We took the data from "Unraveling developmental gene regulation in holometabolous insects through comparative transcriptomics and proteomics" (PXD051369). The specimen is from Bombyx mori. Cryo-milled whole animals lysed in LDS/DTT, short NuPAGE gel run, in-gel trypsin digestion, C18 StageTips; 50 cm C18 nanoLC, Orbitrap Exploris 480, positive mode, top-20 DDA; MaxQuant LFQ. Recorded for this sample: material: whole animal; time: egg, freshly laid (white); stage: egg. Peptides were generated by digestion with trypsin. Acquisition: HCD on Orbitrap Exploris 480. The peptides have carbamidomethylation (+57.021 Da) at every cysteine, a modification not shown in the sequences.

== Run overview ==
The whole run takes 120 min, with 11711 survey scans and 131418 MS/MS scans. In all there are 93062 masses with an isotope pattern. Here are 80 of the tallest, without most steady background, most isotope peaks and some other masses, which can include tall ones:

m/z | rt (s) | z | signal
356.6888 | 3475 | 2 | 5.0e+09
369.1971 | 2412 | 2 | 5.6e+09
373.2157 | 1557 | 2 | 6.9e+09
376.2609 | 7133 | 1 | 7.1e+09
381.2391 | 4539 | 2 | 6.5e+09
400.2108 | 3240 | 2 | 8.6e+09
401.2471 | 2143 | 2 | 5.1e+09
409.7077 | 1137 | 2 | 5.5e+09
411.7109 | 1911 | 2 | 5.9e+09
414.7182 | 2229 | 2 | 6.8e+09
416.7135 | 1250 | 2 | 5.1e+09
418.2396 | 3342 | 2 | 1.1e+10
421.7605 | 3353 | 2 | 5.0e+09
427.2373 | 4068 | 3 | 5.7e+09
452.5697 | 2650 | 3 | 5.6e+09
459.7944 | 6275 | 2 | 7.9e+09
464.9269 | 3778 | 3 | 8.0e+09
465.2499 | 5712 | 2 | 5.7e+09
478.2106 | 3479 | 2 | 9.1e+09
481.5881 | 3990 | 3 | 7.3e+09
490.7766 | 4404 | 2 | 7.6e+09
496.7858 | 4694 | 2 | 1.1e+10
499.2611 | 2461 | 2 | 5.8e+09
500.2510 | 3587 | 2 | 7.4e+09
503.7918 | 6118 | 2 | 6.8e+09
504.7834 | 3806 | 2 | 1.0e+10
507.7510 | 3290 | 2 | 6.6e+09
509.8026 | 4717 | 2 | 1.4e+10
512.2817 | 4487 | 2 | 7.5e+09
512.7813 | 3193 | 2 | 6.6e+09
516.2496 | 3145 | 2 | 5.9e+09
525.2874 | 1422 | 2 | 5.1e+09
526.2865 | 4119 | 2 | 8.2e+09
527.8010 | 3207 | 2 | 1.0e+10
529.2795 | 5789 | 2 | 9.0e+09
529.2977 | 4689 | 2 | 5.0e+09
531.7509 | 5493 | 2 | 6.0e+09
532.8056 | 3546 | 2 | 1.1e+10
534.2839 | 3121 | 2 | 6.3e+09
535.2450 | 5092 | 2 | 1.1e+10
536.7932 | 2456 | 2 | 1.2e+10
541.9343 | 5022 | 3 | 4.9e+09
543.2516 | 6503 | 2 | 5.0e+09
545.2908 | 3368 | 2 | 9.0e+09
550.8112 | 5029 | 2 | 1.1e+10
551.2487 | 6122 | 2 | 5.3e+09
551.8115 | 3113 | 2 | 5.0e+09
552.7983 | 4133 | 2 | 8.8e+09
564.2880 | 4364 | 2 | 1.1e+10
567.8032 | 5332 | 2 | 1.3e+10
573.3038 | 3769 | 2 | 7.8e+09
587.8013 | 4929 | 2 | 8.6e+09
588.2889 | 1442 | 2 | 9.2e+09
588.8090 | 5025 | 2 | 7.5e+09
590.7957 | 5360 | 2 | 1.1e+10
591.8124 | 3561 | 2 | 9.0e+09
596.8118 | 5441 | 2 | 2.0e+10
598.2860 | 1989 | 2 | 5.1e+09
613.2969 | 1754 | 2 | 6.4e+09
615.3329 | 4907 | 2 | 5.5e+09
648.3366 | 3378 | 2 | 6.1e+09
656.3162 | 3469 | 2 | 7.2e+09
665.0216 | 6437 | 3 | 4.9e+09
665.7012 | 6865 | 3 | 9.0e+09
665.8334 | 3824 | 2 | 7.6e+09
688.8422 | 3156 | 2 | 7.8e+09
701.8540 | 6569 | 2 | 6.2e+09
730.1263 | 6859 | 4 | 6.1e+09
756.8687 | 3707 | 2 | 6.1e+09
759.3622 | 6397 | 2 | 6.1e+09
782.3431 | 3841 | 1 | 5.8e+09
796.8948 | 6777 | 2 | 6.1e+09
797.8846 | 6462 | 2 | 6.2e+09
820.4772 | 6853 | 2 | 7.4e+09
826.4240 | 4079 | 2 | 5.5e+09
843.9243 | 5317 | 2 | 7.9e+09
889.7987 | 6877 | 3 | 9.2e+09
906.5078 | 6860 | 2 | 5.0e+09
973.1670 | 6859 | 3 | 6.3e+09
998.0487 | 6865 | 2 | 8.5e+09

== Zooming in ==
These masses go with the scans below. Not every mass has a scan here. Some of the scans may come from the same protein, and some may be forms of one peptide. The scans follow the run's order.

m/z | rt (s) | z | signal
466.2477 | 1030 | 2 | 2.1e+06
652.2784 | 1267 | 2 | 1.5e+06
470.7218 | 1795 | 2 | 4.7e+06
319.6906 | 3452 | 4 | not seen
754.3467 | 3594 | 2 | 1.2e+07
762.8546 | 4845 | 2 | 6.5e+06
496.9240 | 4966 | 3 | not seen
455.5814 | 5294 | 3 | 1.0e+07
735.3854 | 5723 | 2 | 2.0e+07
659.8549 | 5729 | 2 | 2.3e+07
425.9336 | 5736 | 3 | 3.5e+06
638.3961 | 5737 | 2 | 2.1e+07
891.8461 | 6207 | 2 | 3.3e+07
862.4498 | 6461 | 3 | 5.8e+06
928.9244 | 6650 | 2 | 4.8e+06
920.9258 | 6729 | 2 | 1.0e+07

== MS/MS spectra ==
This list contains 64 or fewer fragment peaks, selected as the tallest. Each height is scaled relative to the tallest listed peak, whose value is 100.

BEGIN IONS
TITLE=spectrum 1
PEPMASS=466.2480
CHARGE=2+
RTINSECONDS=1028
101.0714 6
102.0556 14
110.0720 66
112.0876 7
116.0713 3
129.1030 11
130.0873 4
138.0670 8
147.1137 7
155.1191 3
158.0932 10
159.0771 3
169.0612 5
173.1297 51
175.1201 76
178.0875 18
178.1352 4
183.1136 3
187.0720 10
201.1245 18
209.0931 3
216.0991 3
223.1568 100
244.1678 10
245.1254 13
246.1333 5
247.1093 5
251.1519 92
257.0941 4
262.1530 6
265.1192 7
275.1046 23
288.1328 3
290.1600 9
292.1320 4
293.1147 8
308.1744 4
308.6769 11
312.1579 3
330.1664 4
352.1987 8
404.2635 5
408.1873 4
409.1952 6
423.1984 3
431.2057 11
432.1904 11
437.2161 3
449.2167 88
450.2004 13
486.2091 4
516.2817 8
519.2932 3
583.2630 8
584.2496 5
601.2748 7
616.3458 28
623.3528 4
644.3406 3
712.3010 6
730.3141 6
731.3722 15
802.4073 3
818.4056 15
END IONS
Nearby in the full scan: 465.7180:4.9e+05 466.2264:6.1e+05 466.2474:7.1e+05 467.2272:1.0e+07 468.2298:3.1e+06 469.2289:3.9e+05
Fragment assignments:
- a2, 173.1297
- b2, 201.1245
- y7, 731.3722
- y8, 818.4056
- y1-H2O, 129.1030
- y2, 244.1678
- y5, 516.2817
- y1, 147.1137
- Imm-Q, 101.0714
- y1-NH3, 130.0873
- y6, 644.3406
- b2-H2O, 183.1136
Sequence: LSSQSNAPK, 0.90

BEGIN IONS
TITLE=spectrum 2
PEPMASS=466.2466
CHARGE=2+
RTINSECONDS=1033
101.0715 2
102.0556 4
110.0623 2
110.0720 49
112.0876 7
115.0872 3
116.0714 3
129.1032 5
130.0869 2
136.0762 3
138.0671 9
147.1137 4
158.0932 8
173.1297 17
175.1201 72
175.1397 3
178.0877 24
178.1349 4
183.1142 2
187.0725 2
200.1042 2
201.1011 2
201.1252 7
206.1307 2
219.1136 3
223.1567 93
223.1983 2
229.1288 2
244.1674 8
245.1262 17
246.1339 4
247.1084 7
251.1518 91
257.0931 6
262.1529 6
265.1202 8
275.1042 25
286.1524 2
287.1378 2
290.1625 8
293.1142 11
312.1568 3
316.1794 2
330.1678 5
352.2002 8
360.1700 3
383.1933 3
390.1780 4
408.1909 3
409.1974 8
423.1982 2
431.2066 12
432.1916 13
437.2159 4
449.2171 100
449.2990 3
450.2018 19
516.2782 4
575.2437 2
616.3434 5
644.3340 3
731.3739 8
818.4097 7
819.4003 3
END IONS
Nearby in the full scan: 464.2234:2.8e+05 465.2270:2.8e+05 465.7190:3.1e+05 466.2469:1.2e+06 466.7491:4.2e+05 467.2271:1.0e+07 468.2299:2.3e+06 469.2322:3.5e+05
Same precursor as scan 1 and at about the same time. Shared peaks include that scan's b2, y1, y2, y5, y7 and y8.
Fragment assignments:
- a2, 173.1297
- y7, 731.3739
- y2, 244.1674
- y8, 818.4097
- b2, 201.1252
- y1-H2O, 129.1032
- y5, 516.2782
- y1, 147.1137
- b2-H2O, 183.1142
- Imm-Q, 101.0715
- y1-NH3, 130.0869
Sequence: LSSQSNAPK, 0.85

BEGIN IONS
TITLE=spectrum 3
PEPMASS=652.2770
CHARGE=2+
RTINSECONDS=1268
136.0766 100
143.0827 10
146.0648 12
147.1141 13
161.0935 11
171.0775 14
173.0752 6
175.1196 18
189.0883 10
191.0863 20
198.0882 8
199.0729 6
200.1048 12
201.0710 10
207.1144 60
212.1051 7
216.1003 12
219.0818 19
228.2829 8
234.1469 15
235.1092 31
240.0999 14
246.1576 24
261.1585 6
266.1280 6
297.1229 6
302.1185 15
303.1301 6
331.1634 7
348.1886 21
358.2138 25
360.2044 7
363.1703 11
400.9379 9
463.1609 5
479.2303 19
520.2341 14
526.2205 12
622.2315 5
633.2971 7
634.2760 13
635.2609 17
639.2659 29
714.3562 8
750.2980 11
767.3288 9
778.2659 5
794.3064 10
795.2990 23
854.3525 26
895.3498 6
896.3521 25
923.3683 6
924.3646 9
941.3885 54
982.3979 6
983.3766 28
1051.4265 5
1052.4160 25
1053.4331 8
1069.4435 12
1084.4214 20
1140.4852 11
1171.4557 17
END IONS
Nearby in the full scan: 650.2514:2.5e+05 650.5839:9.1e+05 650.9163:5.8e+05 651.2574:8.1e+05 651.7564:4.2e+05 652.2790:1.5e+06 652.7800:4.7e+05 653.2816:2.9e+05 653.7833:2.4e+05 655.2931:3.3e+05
Fragment assignments:
- Imm-Y, 136.0766
- a2, 207.1144
- y8, 941.3885
- b2, 235.1092
- y5, 639.2659
- y7, 854.3525
- y9-NH3, 1052.4160
- y3, 348.1886
- y4, 479.2303
- y2, 234.1469
- y1, 147.1141
- y9-H2O 2+, 526.2205
- int(QS), 216.1003
- int(AQ), 200.1048
- y9, 1069.4435
- y6-NH3, 750.2980
- b3, 363.1703
- y10, 1140.4852
- y6, 767.3288
- y8-NH3, 924.3646
- int(QS-H2O), 198.0882
- y3-NH3, 331.1634
- int(QSS), 303.1301
- y8-H2O, 923.3683
- y9-H2O, 1051.4265
- y5-NH3, 622.2315
- int(SSQC), 463.1609
Sequence: YAQSSQCMNSK, 0.99
Apparently also in the isolation window: MSTSTCNCNAR (2+, m/z 651.26): y1 175.1196, b2 219.0818, y2 246.1576, y3 360.2044, y4 520.2341, y5 634.2760, y6 794.3064

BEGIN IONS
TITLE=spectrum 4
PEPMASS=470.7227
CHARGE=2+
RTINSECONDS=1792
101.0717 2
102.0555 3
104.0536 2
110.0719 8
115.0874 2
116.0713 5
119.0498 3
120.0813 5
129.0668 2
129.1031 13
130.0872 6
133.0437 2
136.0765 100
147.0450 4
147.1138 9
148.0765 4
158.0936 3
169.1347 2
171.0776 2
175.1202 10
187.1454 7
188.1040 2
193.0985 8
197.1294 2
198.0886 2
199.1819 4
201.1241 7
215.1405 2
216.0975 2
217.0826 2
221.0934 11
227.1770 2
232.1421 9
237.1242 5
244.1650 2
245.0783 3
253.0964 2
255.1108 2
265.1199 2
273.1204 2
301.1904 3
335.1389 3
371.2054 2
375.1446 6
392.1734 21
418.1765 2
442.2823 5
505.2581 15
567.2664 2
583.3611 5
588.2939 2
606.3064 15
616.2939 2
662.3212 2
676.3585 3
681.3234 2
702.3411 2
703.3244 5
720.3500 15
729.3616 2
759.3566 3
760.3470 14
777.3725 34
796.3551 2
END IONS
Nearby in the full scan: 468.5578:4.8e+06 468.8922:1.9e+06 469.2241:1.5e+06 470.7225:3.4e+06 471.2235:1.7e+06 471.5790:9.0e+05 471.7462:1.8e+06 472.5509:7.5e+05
Fragment assignments:
- Imm-Y, 136.0765
- y7, 777.3725
- y3, 392.1734
- y5, 606.3064
- y4, 505.2581
- y6, 720.3500
- y7-NH3, 760.3470
- b2, 221.0934
- y1, 175.1202
- y2, 232.1421
- a2, 193.0985
- int(TI-CO), 187.1454
- y3-NH3, 375.1446
- y6-NH3, 703.3244
- b3, 335.1389
- y7-H2O, 759.3566
- y1-NH3, 158.0936
- int(GNT-H2O), 255.1108
- int(NT), 216.0975
- int(TI), 215.1405
- b4-H2O, 418.1765
- y6-H2O, 702.3411
- Imm-C(cam), 133.0437
- int(GNT), 273.1204
- int(NT-CO), 188.1040
- int(NT-H2O), 198.0886
- int(TI-H2O), 197.1294
- y5-H2O, 588.2939
Sequence: YGNTICGR, 0.99

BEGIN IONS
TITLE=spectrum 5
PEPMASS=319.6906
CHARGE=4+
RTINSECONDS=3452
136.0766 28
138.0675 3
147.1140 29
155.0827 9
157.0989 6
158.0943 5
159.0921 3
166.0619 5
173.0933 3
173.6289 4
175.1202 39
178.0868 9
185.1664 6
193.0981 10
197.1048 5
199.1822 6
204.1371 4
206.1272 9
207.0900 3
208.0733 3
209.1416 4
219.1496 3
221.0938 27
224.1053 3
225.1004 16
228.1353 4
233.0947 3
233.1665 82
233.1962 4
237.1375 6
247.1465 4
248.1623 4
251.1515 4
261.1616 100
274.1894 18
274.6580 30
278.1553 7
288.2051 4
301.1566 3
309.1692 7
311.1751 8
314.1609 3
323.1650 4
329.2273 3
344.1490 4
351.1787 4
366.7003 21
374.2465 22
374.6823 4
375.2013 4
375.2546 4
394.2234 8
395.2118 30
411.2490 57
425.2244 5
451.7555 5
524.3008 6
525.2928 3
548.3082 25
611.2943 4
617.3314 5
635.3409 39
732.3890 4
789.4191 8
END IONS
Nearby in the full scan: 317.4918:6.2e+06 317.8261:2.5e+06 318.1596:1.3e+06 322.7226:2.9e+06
Fragment assignments:
- b2, 261.1616
- a2, 233.1665
- y3, 411.2490
- y1, 175.1202
- y5, 635.3409
- y7 2+, 395.2118
- y4 2+, 274.6580
- y4, 548.3082
- b3, 374.2465
- y6 2+, 366.7003
- y2, 274.1894
- int(SH), 225.1004
- y3 2+, 206.1272
- int(GP), 155.0827
- y7, 789.4191
- y3-NH3, 394.2234
- y5-H2O 2+, 309.1692
- int(HV), 237.1375
- int(SH-CO), 197.1048
- y5-H2O, 617.3314
- y1-NH3, 158.0943
- y8 2+, 451.7555
- int(HV-CO), 209.1416
- y6, 732.3890
- int(SH-H2O), 207.0900
Sequence: IFILGPSHHVR, 0.99

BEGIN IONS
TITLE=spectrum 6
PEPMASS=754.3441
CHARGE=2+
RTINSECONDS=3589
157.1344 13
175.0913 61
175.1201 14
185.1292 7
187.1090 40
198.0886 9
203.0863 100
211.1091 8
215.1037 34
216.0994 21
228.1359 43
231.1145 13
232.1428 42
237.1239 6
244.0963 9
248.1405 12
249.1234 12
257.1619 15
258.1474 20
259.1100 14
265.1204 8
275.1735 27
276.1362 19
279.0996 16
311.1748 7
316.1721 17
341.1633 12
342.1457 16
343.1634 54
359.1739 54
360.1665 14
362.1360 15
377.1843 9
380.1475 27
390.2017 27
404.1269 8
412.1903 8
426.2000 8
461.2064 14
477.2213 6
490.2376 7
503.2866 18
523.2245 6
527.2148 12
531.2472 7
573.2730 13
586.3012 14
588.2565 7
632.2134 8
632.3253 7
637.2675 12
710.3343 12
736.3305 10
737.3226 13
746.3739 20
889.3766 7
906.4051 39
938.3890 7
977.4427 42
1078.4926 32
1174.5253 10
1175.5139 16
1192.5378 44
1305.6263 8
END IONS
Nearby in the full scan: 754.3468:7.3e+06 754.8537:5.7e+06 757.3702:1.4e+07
Fragment assignments:
- b2, 203.0863
- a2, 175.0913
- y10, 1192.5378
- int(IN), 228.1359
- y8, 977.4427
- y7, 906.4051
- y9, 1078.4926
- y3, 390.2017
- y2, 275.1735
- int(NT), 216.0994
- y6, 746.3739
- y2-NH3, 258.1474
- y4, 503.2866
- b3, 316.1721
- y10-NH3, 1175.5139
- y2-H2O, 257.1619
- int(AI-CO), 157.1344
- y10-H2O, 1174.5253
- int(NT-H2O), 198.0886
- int(NE), 244.0963
- int(CNE), 404.1269
- y11, 1305.6263
- y10-NH3 2+, 588.2565
- y7-NH3, 889.3766
- y5, 632.3253
- int(AI), 185.1292
Sequence: MAINTACNELDQK, 0.90

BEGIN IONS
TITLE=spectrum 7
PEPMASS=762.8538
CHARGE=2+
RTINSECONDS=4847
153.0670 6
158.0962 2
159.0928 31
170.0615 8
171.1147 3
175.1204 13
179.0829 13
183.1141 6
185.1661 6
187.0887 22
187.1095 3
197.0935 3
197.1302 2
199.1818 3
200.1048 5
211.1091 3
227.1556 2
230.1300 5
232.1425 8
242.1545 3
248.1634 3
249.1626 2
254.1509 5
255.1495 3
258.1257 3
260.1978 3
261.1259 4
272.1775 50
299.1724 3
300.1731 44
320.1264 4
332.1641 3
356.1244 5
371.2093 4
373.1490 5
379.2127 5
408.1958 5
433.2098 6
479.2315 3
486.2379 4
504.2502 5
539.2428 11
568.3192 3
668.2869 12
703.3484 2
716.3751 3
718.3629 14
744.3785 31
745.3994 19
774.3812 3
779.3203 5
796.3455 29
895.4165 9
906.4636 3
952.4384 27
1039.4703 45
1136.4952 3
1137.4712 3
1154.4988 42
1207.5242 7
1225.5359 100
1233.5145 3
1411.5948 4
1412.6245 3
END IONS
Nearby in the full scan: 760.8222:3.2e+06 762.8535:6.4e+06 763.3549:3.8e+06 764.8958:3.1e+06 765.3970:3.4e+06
Fragment assignments:
- y11, 1225.5359
- a2, 272.1775
- y9, 1039.4703
- b2, 300.1731
- y10, 1154.4988
- Imm-W, 159.0928
- y6, 796.3455
- y8, 952.4384
- y1, 175.1204
- y5, 668.2869
- y4, 539.2428
- y7, 895.4165
- y2, 232.1425
- y11-H2O, 1207.5242
- y3, 379.2127
- y6-NH3, 779.3203
- int(WA-CO), 230.1300
- b3, 371.2093
- b4, 486.2379
- y10-NH3, 1137.4712
- int(WA), 258.1257
- y10-H2O, 1136.4952
- y1-NH3, 158.0962
Sequence: LWADSGVQECFGR, 0.99

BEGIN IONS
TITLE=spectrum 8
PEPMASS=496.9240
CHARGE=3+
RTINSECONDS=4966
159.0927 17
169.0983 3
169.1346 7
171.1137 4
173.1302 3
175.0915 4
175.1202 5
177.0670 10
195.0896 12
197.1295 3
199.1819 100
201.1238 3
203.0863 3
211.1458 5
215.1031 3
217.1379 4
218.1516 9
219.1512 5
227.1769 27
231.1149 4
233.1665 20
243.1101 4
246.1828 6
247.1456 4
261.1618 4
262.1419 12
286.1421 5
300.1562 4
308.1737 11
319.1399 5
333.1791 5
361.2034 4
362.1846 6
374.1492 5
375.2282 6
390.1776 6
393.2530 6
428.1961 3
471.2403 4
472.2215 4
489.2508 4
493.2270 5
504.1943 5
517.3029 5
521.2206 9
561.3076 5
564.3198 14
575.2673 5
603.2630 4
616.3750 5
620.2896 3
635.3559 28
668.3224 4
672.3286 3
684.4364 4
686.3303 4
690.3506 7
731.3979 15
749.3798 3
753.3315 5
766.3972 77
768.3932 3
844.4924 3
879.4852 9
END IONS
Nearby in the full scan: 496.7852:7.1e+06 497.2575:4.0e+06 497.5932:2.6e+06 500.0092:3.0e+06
Fragment assignments:
- Imm-W, 159.0927
- y2, 262.1419
- b2, 195.0896
- b3, 308.1737
- y5, 690.3506
- y3, 375.2282
- y4, 561.3076
- b4, 471.2403
- b5 2+, 300.1562
- b6-H2O, 668.3224
- b6, 686.3303
Sequence: GHIYQSIEWLDK, 0.99
Apparently also in the isolation window: LIMAGNFVK (2+, m/z 496.79): b2 227.1769, y2 246.1828, y3 393.2530, y5 564.3198, y6 635.3559, y7 766.3972, y8 879.4852

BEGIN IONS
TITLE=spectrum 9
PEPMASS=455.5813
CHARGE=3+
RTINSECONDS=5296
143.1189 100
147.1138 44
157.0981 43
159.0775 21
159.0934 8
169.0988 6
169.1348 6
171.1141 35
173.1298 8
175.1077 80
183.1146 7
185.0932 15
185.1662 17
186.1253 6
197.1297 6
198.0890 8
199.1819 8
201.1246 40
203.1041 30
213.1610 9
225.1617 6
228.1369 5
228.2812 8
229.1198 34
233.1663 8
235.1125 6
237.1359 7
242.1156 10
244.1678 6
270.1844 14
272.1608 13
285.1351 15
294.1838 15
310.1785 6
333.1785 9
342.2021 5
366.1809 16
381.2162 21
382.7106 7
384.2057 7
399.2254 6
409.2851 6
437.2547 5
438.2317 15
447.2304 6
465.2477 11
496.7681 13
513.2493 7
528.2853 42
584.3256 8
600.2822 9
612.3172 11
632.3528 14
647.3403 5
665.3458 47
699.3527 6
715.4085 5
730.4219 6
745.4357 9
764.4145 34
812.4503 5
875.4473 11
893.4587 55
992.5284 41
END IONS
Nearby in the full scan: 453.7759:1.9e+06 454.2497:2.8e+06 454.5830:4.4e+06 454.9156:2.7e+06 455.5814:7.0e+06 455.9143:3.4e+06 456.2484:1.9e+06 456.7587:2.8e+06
Fragment assignments:
- int(GI-CO), 143.1189
- a2, 175.1077
- y7, 893.4587
- y5, 665.3458
- y1, 147.1138
- y4, 528.2853
- y8, 992.5284
- int(VE-CO), 201.1246
- int(GI), 171.1141
- int(VE), 229.1198
- y6, 764.4145
- b2, 203.1041
- y3, 381.2162
- int(TG), 159.0775
- int(IV-CO), 185.1662
- int(EVH), 366.1809
- y7-H2O 2+, 438.2317
- b2-H2O, 185.0932
- y2, 294.1838
- int(HF), 285.1351
- int(GIV), 270.1844
- y8 2+, 496.7681
- int(TGI), 272.1608
- y7-H2O, 875.4473
- int(VEVH), 465.2477
- b3-H2O, 242.1156
- y5 2+, 333.1785
- int(IV), 213.1610
- int(EVHF), 513.2493
- int(VH), 237.1359
- y6 2+, 382.7106
- int(VHF), 384.2057
- int(GIVE), 399.2254
- y7 2+, 447.2304
- int(IVE), 342.2021
- y5-H2O, 647.3403
Sequence: TTGIVEVHFSFK, 0.99

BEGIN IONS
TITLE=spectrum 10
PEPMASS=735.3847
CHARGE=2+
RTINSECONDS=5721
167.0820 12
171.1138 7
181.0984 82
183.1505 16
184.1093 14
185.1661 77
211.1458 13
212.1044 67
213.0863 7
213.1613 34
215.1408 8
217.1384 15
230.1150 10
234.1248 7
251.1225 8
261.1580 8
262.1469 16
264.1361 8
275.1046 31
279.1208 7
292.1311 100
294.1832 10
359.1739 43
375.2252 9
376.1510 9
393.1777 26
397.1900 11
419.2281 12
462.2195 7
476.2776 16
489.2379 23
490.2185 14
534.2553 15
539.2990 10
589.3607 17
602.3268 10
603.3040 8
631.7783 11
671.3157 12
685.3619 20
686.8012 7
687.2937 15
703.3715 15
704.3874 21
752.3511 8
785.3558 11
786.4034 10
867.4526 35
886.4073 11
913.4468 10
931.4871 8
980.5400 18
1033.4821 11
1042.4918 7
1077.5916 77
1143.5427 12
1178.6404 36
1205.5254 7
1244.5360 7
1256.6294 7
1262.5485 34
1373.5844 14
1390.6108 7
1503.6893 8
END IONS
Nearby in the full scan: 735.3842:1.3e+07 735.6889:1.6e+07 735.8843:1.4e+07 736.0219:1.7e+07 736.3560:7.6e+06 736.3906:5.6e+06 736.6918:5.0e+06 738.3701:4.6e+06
Fragment assignments:
- b2, 292.1311
- y9, 1077.5916
- y10, 1178.6404
- y7, 867.4526
- b2-NH3, 275.1046
- b3, 393.1777
- int(PLYD), 489.2379
- y6, 704.3874
- y8, 980.5400
- y5, 589.3607
- y4, 476.2776
- int(PLYDLT), 703.3715
- y9 2+, 539.2990
- int(PLYDL), 602.3268
- y3, 375.2252
- b3-NH3, 376.1510
- a2, 264.1361
Sequence: YQTPLYDLTIDK, 0.99

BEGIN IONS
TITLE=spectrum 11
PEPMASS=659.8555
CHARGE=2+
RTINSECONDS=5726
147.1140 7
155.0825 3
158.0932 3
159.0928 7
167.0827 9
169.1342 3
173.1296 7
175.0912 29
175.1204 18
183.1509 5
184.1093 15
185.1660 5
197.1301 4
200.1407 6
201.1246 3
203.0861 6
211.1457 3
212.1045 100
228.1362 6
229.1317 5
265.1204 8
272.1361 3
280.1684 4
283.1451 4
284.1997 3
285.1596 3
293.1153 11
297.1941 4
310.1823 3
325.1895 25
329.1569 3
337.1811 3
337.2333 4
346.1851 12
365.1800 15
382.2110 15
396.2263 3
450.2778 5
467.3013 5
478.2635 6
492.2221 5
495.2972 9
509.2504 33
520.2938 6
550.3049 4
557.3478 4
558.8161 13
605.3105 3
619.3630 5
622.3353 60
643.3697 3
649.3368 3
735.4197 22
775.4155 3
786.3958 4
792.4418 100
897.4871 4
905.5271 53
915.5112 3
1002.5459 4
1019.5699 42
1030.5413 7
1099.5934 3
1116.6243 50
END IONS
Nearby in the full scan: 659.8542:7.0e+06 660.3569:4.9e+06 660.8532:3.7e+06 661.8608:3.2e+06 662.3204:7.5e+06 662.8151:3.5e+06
Fragment assignments:
- int(PN), 212.1045
- y7, 792.4418
- y5, 622.3353
- y8, 905.5271
- y10, 1116.6243
- y9, 1019.5699
- y4, 509.2504
- a2, 175.0912
- int(PNL), 325.1895
- y6, 735.4197
- y1, 175.1204
- int(PNLG), 382.2110
- int(PN-CO), 184.1093
- y10 2+, 558.8161
- y3, 346.1851
- int(PNLGI), 495.2972
- b10, 1030.5413
- b2, 203.0861
- int(NL), 228.1362
- int(NL-CO), 200.1407
- y4-NH3, 492.2221
- y10-NH3 2+, 550.3049
- y9-NH3, 1002.5459
- y10-NH3, 1099.5934
- y1-NH3, 158.0932
- int(NLG), 285.1596
- y7-NH3, 775.4155
- y3-NH3, 329.1569
- y2-NH3, 272.1361
- int(LGI), 284.1997
- y5-NH3, 605.3105
Sequence: AMPNLGIIYGNR, 0.99

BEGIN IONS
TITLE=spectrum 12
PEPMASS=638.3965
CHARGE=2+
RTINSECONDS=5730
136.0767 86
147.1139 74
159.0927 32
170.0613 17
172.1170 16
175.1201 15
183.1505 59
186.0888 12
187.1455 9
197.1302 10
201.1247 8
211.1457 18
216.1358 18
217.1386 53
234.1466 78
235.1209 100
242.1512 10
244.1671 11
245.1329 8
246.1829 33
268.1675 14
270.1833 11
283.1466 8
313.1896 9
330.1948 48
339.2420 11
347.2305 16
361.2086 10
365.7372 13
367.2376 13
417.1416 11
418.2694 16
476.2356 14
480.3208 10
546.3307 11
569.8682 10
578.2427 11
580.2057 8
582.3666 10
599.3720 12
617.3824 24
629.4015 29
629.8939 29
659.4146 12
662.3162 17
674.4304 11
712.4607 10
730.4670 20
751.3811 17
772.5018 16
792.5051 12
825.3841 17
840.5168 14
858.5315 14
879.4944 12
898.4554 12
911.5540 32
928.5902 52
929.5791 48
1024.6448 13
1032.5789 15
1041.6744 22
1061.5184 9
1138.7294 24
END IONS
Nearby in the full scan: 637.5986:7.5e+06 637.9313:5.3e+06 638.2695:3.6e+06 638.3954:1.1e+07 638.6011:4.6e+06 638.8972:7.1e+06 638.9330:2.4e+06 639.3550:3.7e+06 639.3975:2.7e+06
Fragment assignments:
- b2, 235.1209
- y2, 234.1466
- y1, 147.1139
- int(PI-CO), 183.1505
- y9, 928.5902
- b3-H2O, 330.1948
- b9-H2O, 911.5540
- b6, 617.3824
- y11, 1138.7294
- y10, 1041.6744
- b7, 730.4670
- int(PI), 211.1457
- y2-H2O, 216.1358
- y7, 772.5018
- y4, 418.2694
- y3, 347.2305
- int(PIG), 268.1675
- b8-H2O, 840.5168
- b8, 858.5315
- b10-H2O, 1024.6448
- int(PIGV), 367.2376
- b7 2+, 365.7372
- y6, 659.4146
- b6-H2O, 599.3720
- y5, 546.3307
- int(IGV), 270.1833
- b7-H2O, 712.4607
- int(LQ), 242.1512
- y11 2+, 569.8682
- int(PIGVL), 480.3208
- int(LQA), 313.1896
- int(IS), 201.1247
Sequence: HPIGVLLQAISK, 0.99

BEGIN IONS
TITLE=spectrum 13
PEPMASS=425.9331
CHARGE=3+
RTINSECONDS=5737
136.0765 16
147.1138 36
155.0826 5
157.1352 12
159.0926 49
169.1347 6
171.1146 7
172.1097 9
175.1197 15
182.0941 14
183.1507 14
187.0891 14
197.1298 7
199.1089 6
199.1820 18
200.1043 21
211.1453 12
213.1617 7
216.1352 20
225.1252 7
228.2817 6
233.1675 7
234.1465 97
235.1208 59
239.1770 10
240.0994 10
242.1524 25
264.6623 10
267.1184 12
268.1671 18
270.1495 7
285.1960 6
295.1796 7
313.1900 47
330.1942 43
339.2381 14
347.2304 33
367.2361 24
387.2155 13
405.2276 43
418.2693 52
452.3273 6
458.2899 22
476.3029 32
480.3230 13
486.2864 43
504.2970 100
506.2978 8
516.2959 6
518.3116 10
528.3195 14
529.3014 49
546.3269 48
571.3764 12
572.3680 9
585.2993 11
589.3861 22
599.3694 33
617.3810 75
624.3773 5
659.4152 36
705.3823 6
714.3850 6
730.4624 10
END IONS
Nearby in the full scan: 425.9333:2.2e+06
Same neutral mass as scan 12, at another charge and at about the same time. Recurring here: scan 12's b6, b7, y1, y2, y3, y4, y5 and y6.
Fragment assignments:
- b5, 504.2970
- y2, 234.1465
- b6, 617.3810
- b2, 235.1208
- y4, 418.2693
- y5-NH3, 529.3014
- y5, 546.3269
- int(LQA), 313.1900
- b3-H2O, 330.1942
- b5-H2O, 486.2864
- b4, 405.2276
- y6, 659.4152
- y1, 147.1138
- b6-H2O, 599.3694
- y3, 347.2304
- a5, 476.3029
- int(LQ), 242.1524
- int(PIGV), 367.2361
- a6, 589.3861
- int(QA), 200.1043
- y2-H2O, 216.1352
- int(PIG), 268.1671
- int(PI-CO), 183.1507
- y5-H2O, 528.3195
- b4-H2O, 387.2155
- int(PIGVL), 480.3230
- int(PI), 211.1453
- b7, 730.4624
- y5-H2O 2+, 264.6623
- int(QA-CO), 172.1097
- int(IG), 171.1146
- int(VL), 213.1617
Sequence: HPIGVLLQAISK, 0.99

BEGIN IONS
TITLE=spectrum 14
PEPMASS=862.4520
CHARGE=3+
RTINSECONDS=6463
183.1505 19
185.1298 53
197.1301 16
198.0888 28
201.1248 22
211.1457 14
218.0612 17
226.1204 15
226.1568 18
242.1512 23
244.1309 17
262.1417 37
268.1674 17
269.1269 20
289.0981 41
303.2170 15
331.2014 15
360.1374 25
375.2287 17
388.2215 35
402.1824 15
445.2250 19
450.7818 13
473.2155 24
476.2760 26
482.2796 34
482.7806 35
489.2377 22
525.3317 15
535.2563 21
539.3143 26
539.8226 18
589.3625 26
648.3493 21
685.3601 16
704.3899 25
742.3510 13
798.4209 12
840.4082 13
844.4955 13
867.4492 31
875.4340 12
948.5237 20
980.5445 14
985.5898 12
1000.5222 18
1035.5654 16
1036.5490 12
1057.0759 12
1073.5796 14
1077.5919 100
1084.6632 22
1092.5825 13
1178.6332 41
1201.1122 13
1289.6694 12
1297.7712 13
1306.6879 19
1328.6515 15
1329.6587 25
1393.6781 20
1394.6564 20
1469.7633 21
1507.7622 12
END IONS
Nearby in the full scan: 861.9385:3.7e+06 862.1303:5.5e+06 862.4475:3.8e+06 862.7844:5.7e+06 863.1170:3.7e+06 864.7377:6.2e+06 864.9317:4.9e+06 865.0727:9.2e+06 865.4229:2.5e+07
Against scan 10, the neutral mass is about 1115.58 Da heavier. The peaks in common include that scan's y3, y4, y5, y6, y7, y8, y9 and y10.
Fragment assignments:
- y9, 1077.5919
- b2, 185.1298
- int(AGC), 289.0981
- y10, 1178.6332
- y2, 262.1417
- y7, 867.4492
- y4, 476.2760
- y5, 589.3625
- int(AGCA), 360.1374
- y6, 704.3899
- b5, 473.2155
- b3, 242.1512
- int(LS), 201.1248
- int(PLYD), 489.2377
- y12, 1469.7633
- int(DKYQ), 535.2563
- int(PL-CO), 183.1505
- a5, 445.2250
- y11, 1306.6879
- y17 2+, 1000.5222
- y3, 375.2287
- y2-H2O, 244.1309
- int(GC), 218.0612
- b4, 402.1824
- y8, 980.5445
- int(PL), 211.1457
- b8-H2O, 742.3510
- y21 2+, 1201.1122
- y19 2+, 1092.5825
- y11-NH3, 1289.6694
- y18 2+, 1057.0759
Sequence: IAGCALSSLDKYQTPLYDLTIDK, 0.99

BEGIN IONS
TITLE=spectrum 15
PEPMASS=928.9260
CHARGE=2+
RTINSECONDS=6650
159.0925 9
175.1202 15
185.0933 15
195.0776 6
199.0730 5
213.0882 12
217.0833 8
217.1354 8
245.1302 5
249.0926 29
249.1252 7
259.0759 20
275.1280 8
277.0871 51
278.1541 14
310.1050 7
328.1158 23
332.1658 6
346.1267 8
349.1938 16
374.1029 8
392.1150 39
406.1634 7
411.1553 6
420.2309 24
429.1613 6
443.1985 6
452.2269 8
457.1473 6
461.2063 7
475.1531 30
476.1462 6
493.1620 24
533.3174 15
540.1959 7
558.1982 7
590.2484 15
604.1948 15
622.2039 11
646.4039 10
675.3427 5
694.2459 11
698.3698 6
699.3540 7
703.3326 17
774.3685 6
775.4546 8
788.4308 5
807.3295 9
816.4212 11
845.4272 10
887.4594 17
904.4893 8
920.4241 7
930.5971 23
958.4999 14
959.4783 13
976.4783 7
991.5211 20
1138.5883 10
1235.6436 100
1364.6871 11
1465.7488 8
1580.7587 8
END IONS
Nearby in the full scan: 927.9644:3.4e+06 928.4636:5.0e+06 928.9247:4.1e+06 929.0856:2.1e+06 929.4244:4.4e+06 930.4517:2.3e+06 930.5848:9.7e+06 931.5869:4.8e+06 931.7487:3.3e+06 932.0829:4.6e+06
Fragment assignments:
- y11, 1235.6436
- b2, 277.0871
- b3, 392.1150
- b4-H2O, 475.1531
- a2, 249.0926
- b4, 493.1620
- y4, 420.2309
- b3-CH4SO, 328.1158
- b2-H2O, 259.0759
- y9, 991.5211
- int(PFSEEL), 703.3326
- y8-NH3, 887.4594
- y3, 349.1938
- b5-H2O, 604.1948
- y5, 533.3174
- int(PFSEE), 590.2484
- y2, 278.1541
- b2-CH4SO, 213.0882
- y12, 1364.6871
- b5, 622.2039
- y6, 646.4039
- y10, 1138.5883
- y14, 1580.7587
- y13, 1465.7488
- y8, 904.4893
- int(EDT), 346.1267
- int(PF-CO), 217.1354
- b3-H2O, 374.1029
- int(DT), 217.0833
- int(EPFS), 461.2063
- y3-NH3, 332.1658
- int(PF), 245.1302
- int(DT-H2O), 199.0730
Sequence: M[Oxidation]EDTEPFSEELLAAMK, 0.99

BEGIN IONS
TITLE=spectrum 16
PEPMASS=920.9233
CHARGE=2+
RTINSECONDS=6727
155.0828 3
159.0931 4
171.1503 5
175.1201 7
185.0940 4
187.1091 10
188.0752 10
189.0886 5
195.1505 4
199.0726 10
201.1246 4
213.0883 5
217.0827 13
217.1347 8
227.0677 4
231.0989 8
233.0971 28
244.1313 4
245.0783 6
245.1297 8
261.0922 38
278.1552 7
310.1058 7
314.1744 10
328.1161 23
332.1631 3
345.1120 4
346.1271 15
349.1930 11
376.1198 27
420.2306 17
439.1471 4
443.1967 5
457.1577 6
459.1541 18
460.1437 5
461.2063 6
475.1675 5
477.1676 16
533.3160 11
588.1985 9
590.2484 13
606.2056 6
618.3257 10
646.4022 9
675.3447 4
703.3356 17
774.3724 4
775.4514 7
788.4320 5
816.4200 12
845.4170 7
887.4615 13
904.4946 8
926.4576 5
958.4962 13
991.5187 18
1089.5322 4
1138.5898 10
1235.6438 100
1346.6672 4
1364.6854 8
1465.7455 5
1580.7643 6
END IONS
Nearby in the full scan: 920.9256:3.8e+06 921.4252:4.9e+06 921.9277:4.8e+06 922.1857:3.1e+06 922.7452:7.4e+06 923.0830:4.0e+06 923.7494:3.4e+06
Against scan 15, the neutral mass is about 16.01 Da lighter. Recurring here: that scan's y6, y8, y9, y10, y11, y12, y13 and y14. Moved by the same mass: scan 15's b3 to 376.1198, b4 to 477.1676.
Fragment assignments:
- y11, 1235.6438
- b2, 261.0922
- a2, 233.0971
- b3, 376.1198
- int(EDT-H2O), 328.1161
- y9, 991.5187
- b4-H2O, 459.1541
- y4, 420.2306
- int(PFSEEL), 703.3356
- b4, 477.1676
- int(EDT), 346.1271
- int(PFSEE), 590.2484
- int(DT), 217.0827
- y8-NH3, 887.4615
- y5, 533.3160
- y3, 349.1930
- int(DT-H2O), 199.0726
- y11 2+, 618.3257
- y10, 1138.5898
- b5-H2O, 588.1985
- y6, 646.4022
- y12, 1364.6854
- int(TE), 231.0989
- int(PF-CO), 217.1347
- y8, 904.4946
- int(PF), 245.1297
- y7, 775.4514
- y2, 278.1552
- int(ED), 245.0783
- int(EPFS), 461.2063
- y14, 1580.7643
- int(EDTE), 475.1675
- y13, 1465.7455
- int(TE-H2O), 213.0883
- int(DT-CO), 189.0886
- int(ED-H2O), 227.0677
- y12-H2O, 1346.6672
- y3-NH3, 332.1631
Sequence: MEDTEPFSEELLAAMK, 0.99

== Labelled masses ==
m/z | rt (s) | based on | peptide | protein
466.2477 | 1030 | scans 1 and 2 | LSSQSNAPK | Protein MEMO1 (A0A8R2AJF4)
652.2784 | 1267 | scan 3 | YAQSSQCMNSK | Protein MEMO1 (A0A8R2AJF4)
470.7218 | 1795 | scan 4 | YGNTICGR | Protein MEMO1 (A0A8R2AJF4)
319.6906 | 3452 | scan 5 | IFILGPSHHVR | Protein MEMO1 (A0A8R2AJF4)
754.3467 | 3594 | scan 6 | MAINTACNELDQK | Ubiquitin-like modifier-activating enzyme 5 (B9VJ80)
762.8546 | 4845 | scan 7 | LWADSGVQECFGR | GaO2
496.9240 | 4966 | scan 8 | GHIYQSIEWLDK | Protein MEMO1 (A0A8R2AJF4)
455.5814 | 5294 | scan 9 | TTGIVEVHFSFK | GaO2
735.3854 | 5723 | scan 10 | YQTPLYDLTIDK | Protein MEMO1 (A0A8R2AJF4)
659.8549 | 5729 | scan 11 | AMPNLGIIYGNR | GaO2
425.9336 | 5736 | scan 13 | HPIGVLLQAISK | Protein MEMO1 (A0A8R2AJF4)
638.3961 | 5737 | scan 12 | HPIGVLLQAISK | Protein MEMO1 (A0A8R2AJF4)
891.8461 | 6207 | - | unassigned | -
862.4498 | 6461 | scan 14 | IAGCALSSLDKYQTPLYDLTIDK | Protein MEMO1 (A0A8R2AJF4)
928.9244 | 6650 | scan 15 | M[Oxidation]EDTEPFSEELLAAMK | GaO2
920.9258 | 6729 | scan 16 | MEDTEPFSEELLAAMK | GaO2

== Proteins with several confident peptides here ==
- Scans 1, 2, 3, 4, 5, 8, 10, 12, 13 and 14: 8 peptides of Protein MEMO1 (A0A8R2AJF4). These scans cover residues 70-103, 203-214, 235-263 and 271-281 of its 295 residues.
- Scans 7, 9, 11, 15 and 16: 4 peptides of Guanine nucleotide-binding protein G(O) subunit alpha 1 isoform 2 (GaO2, D2XZ05). These scans cover residues 87-98, 114-129, 131-143 and 182-193 of its 354 residues.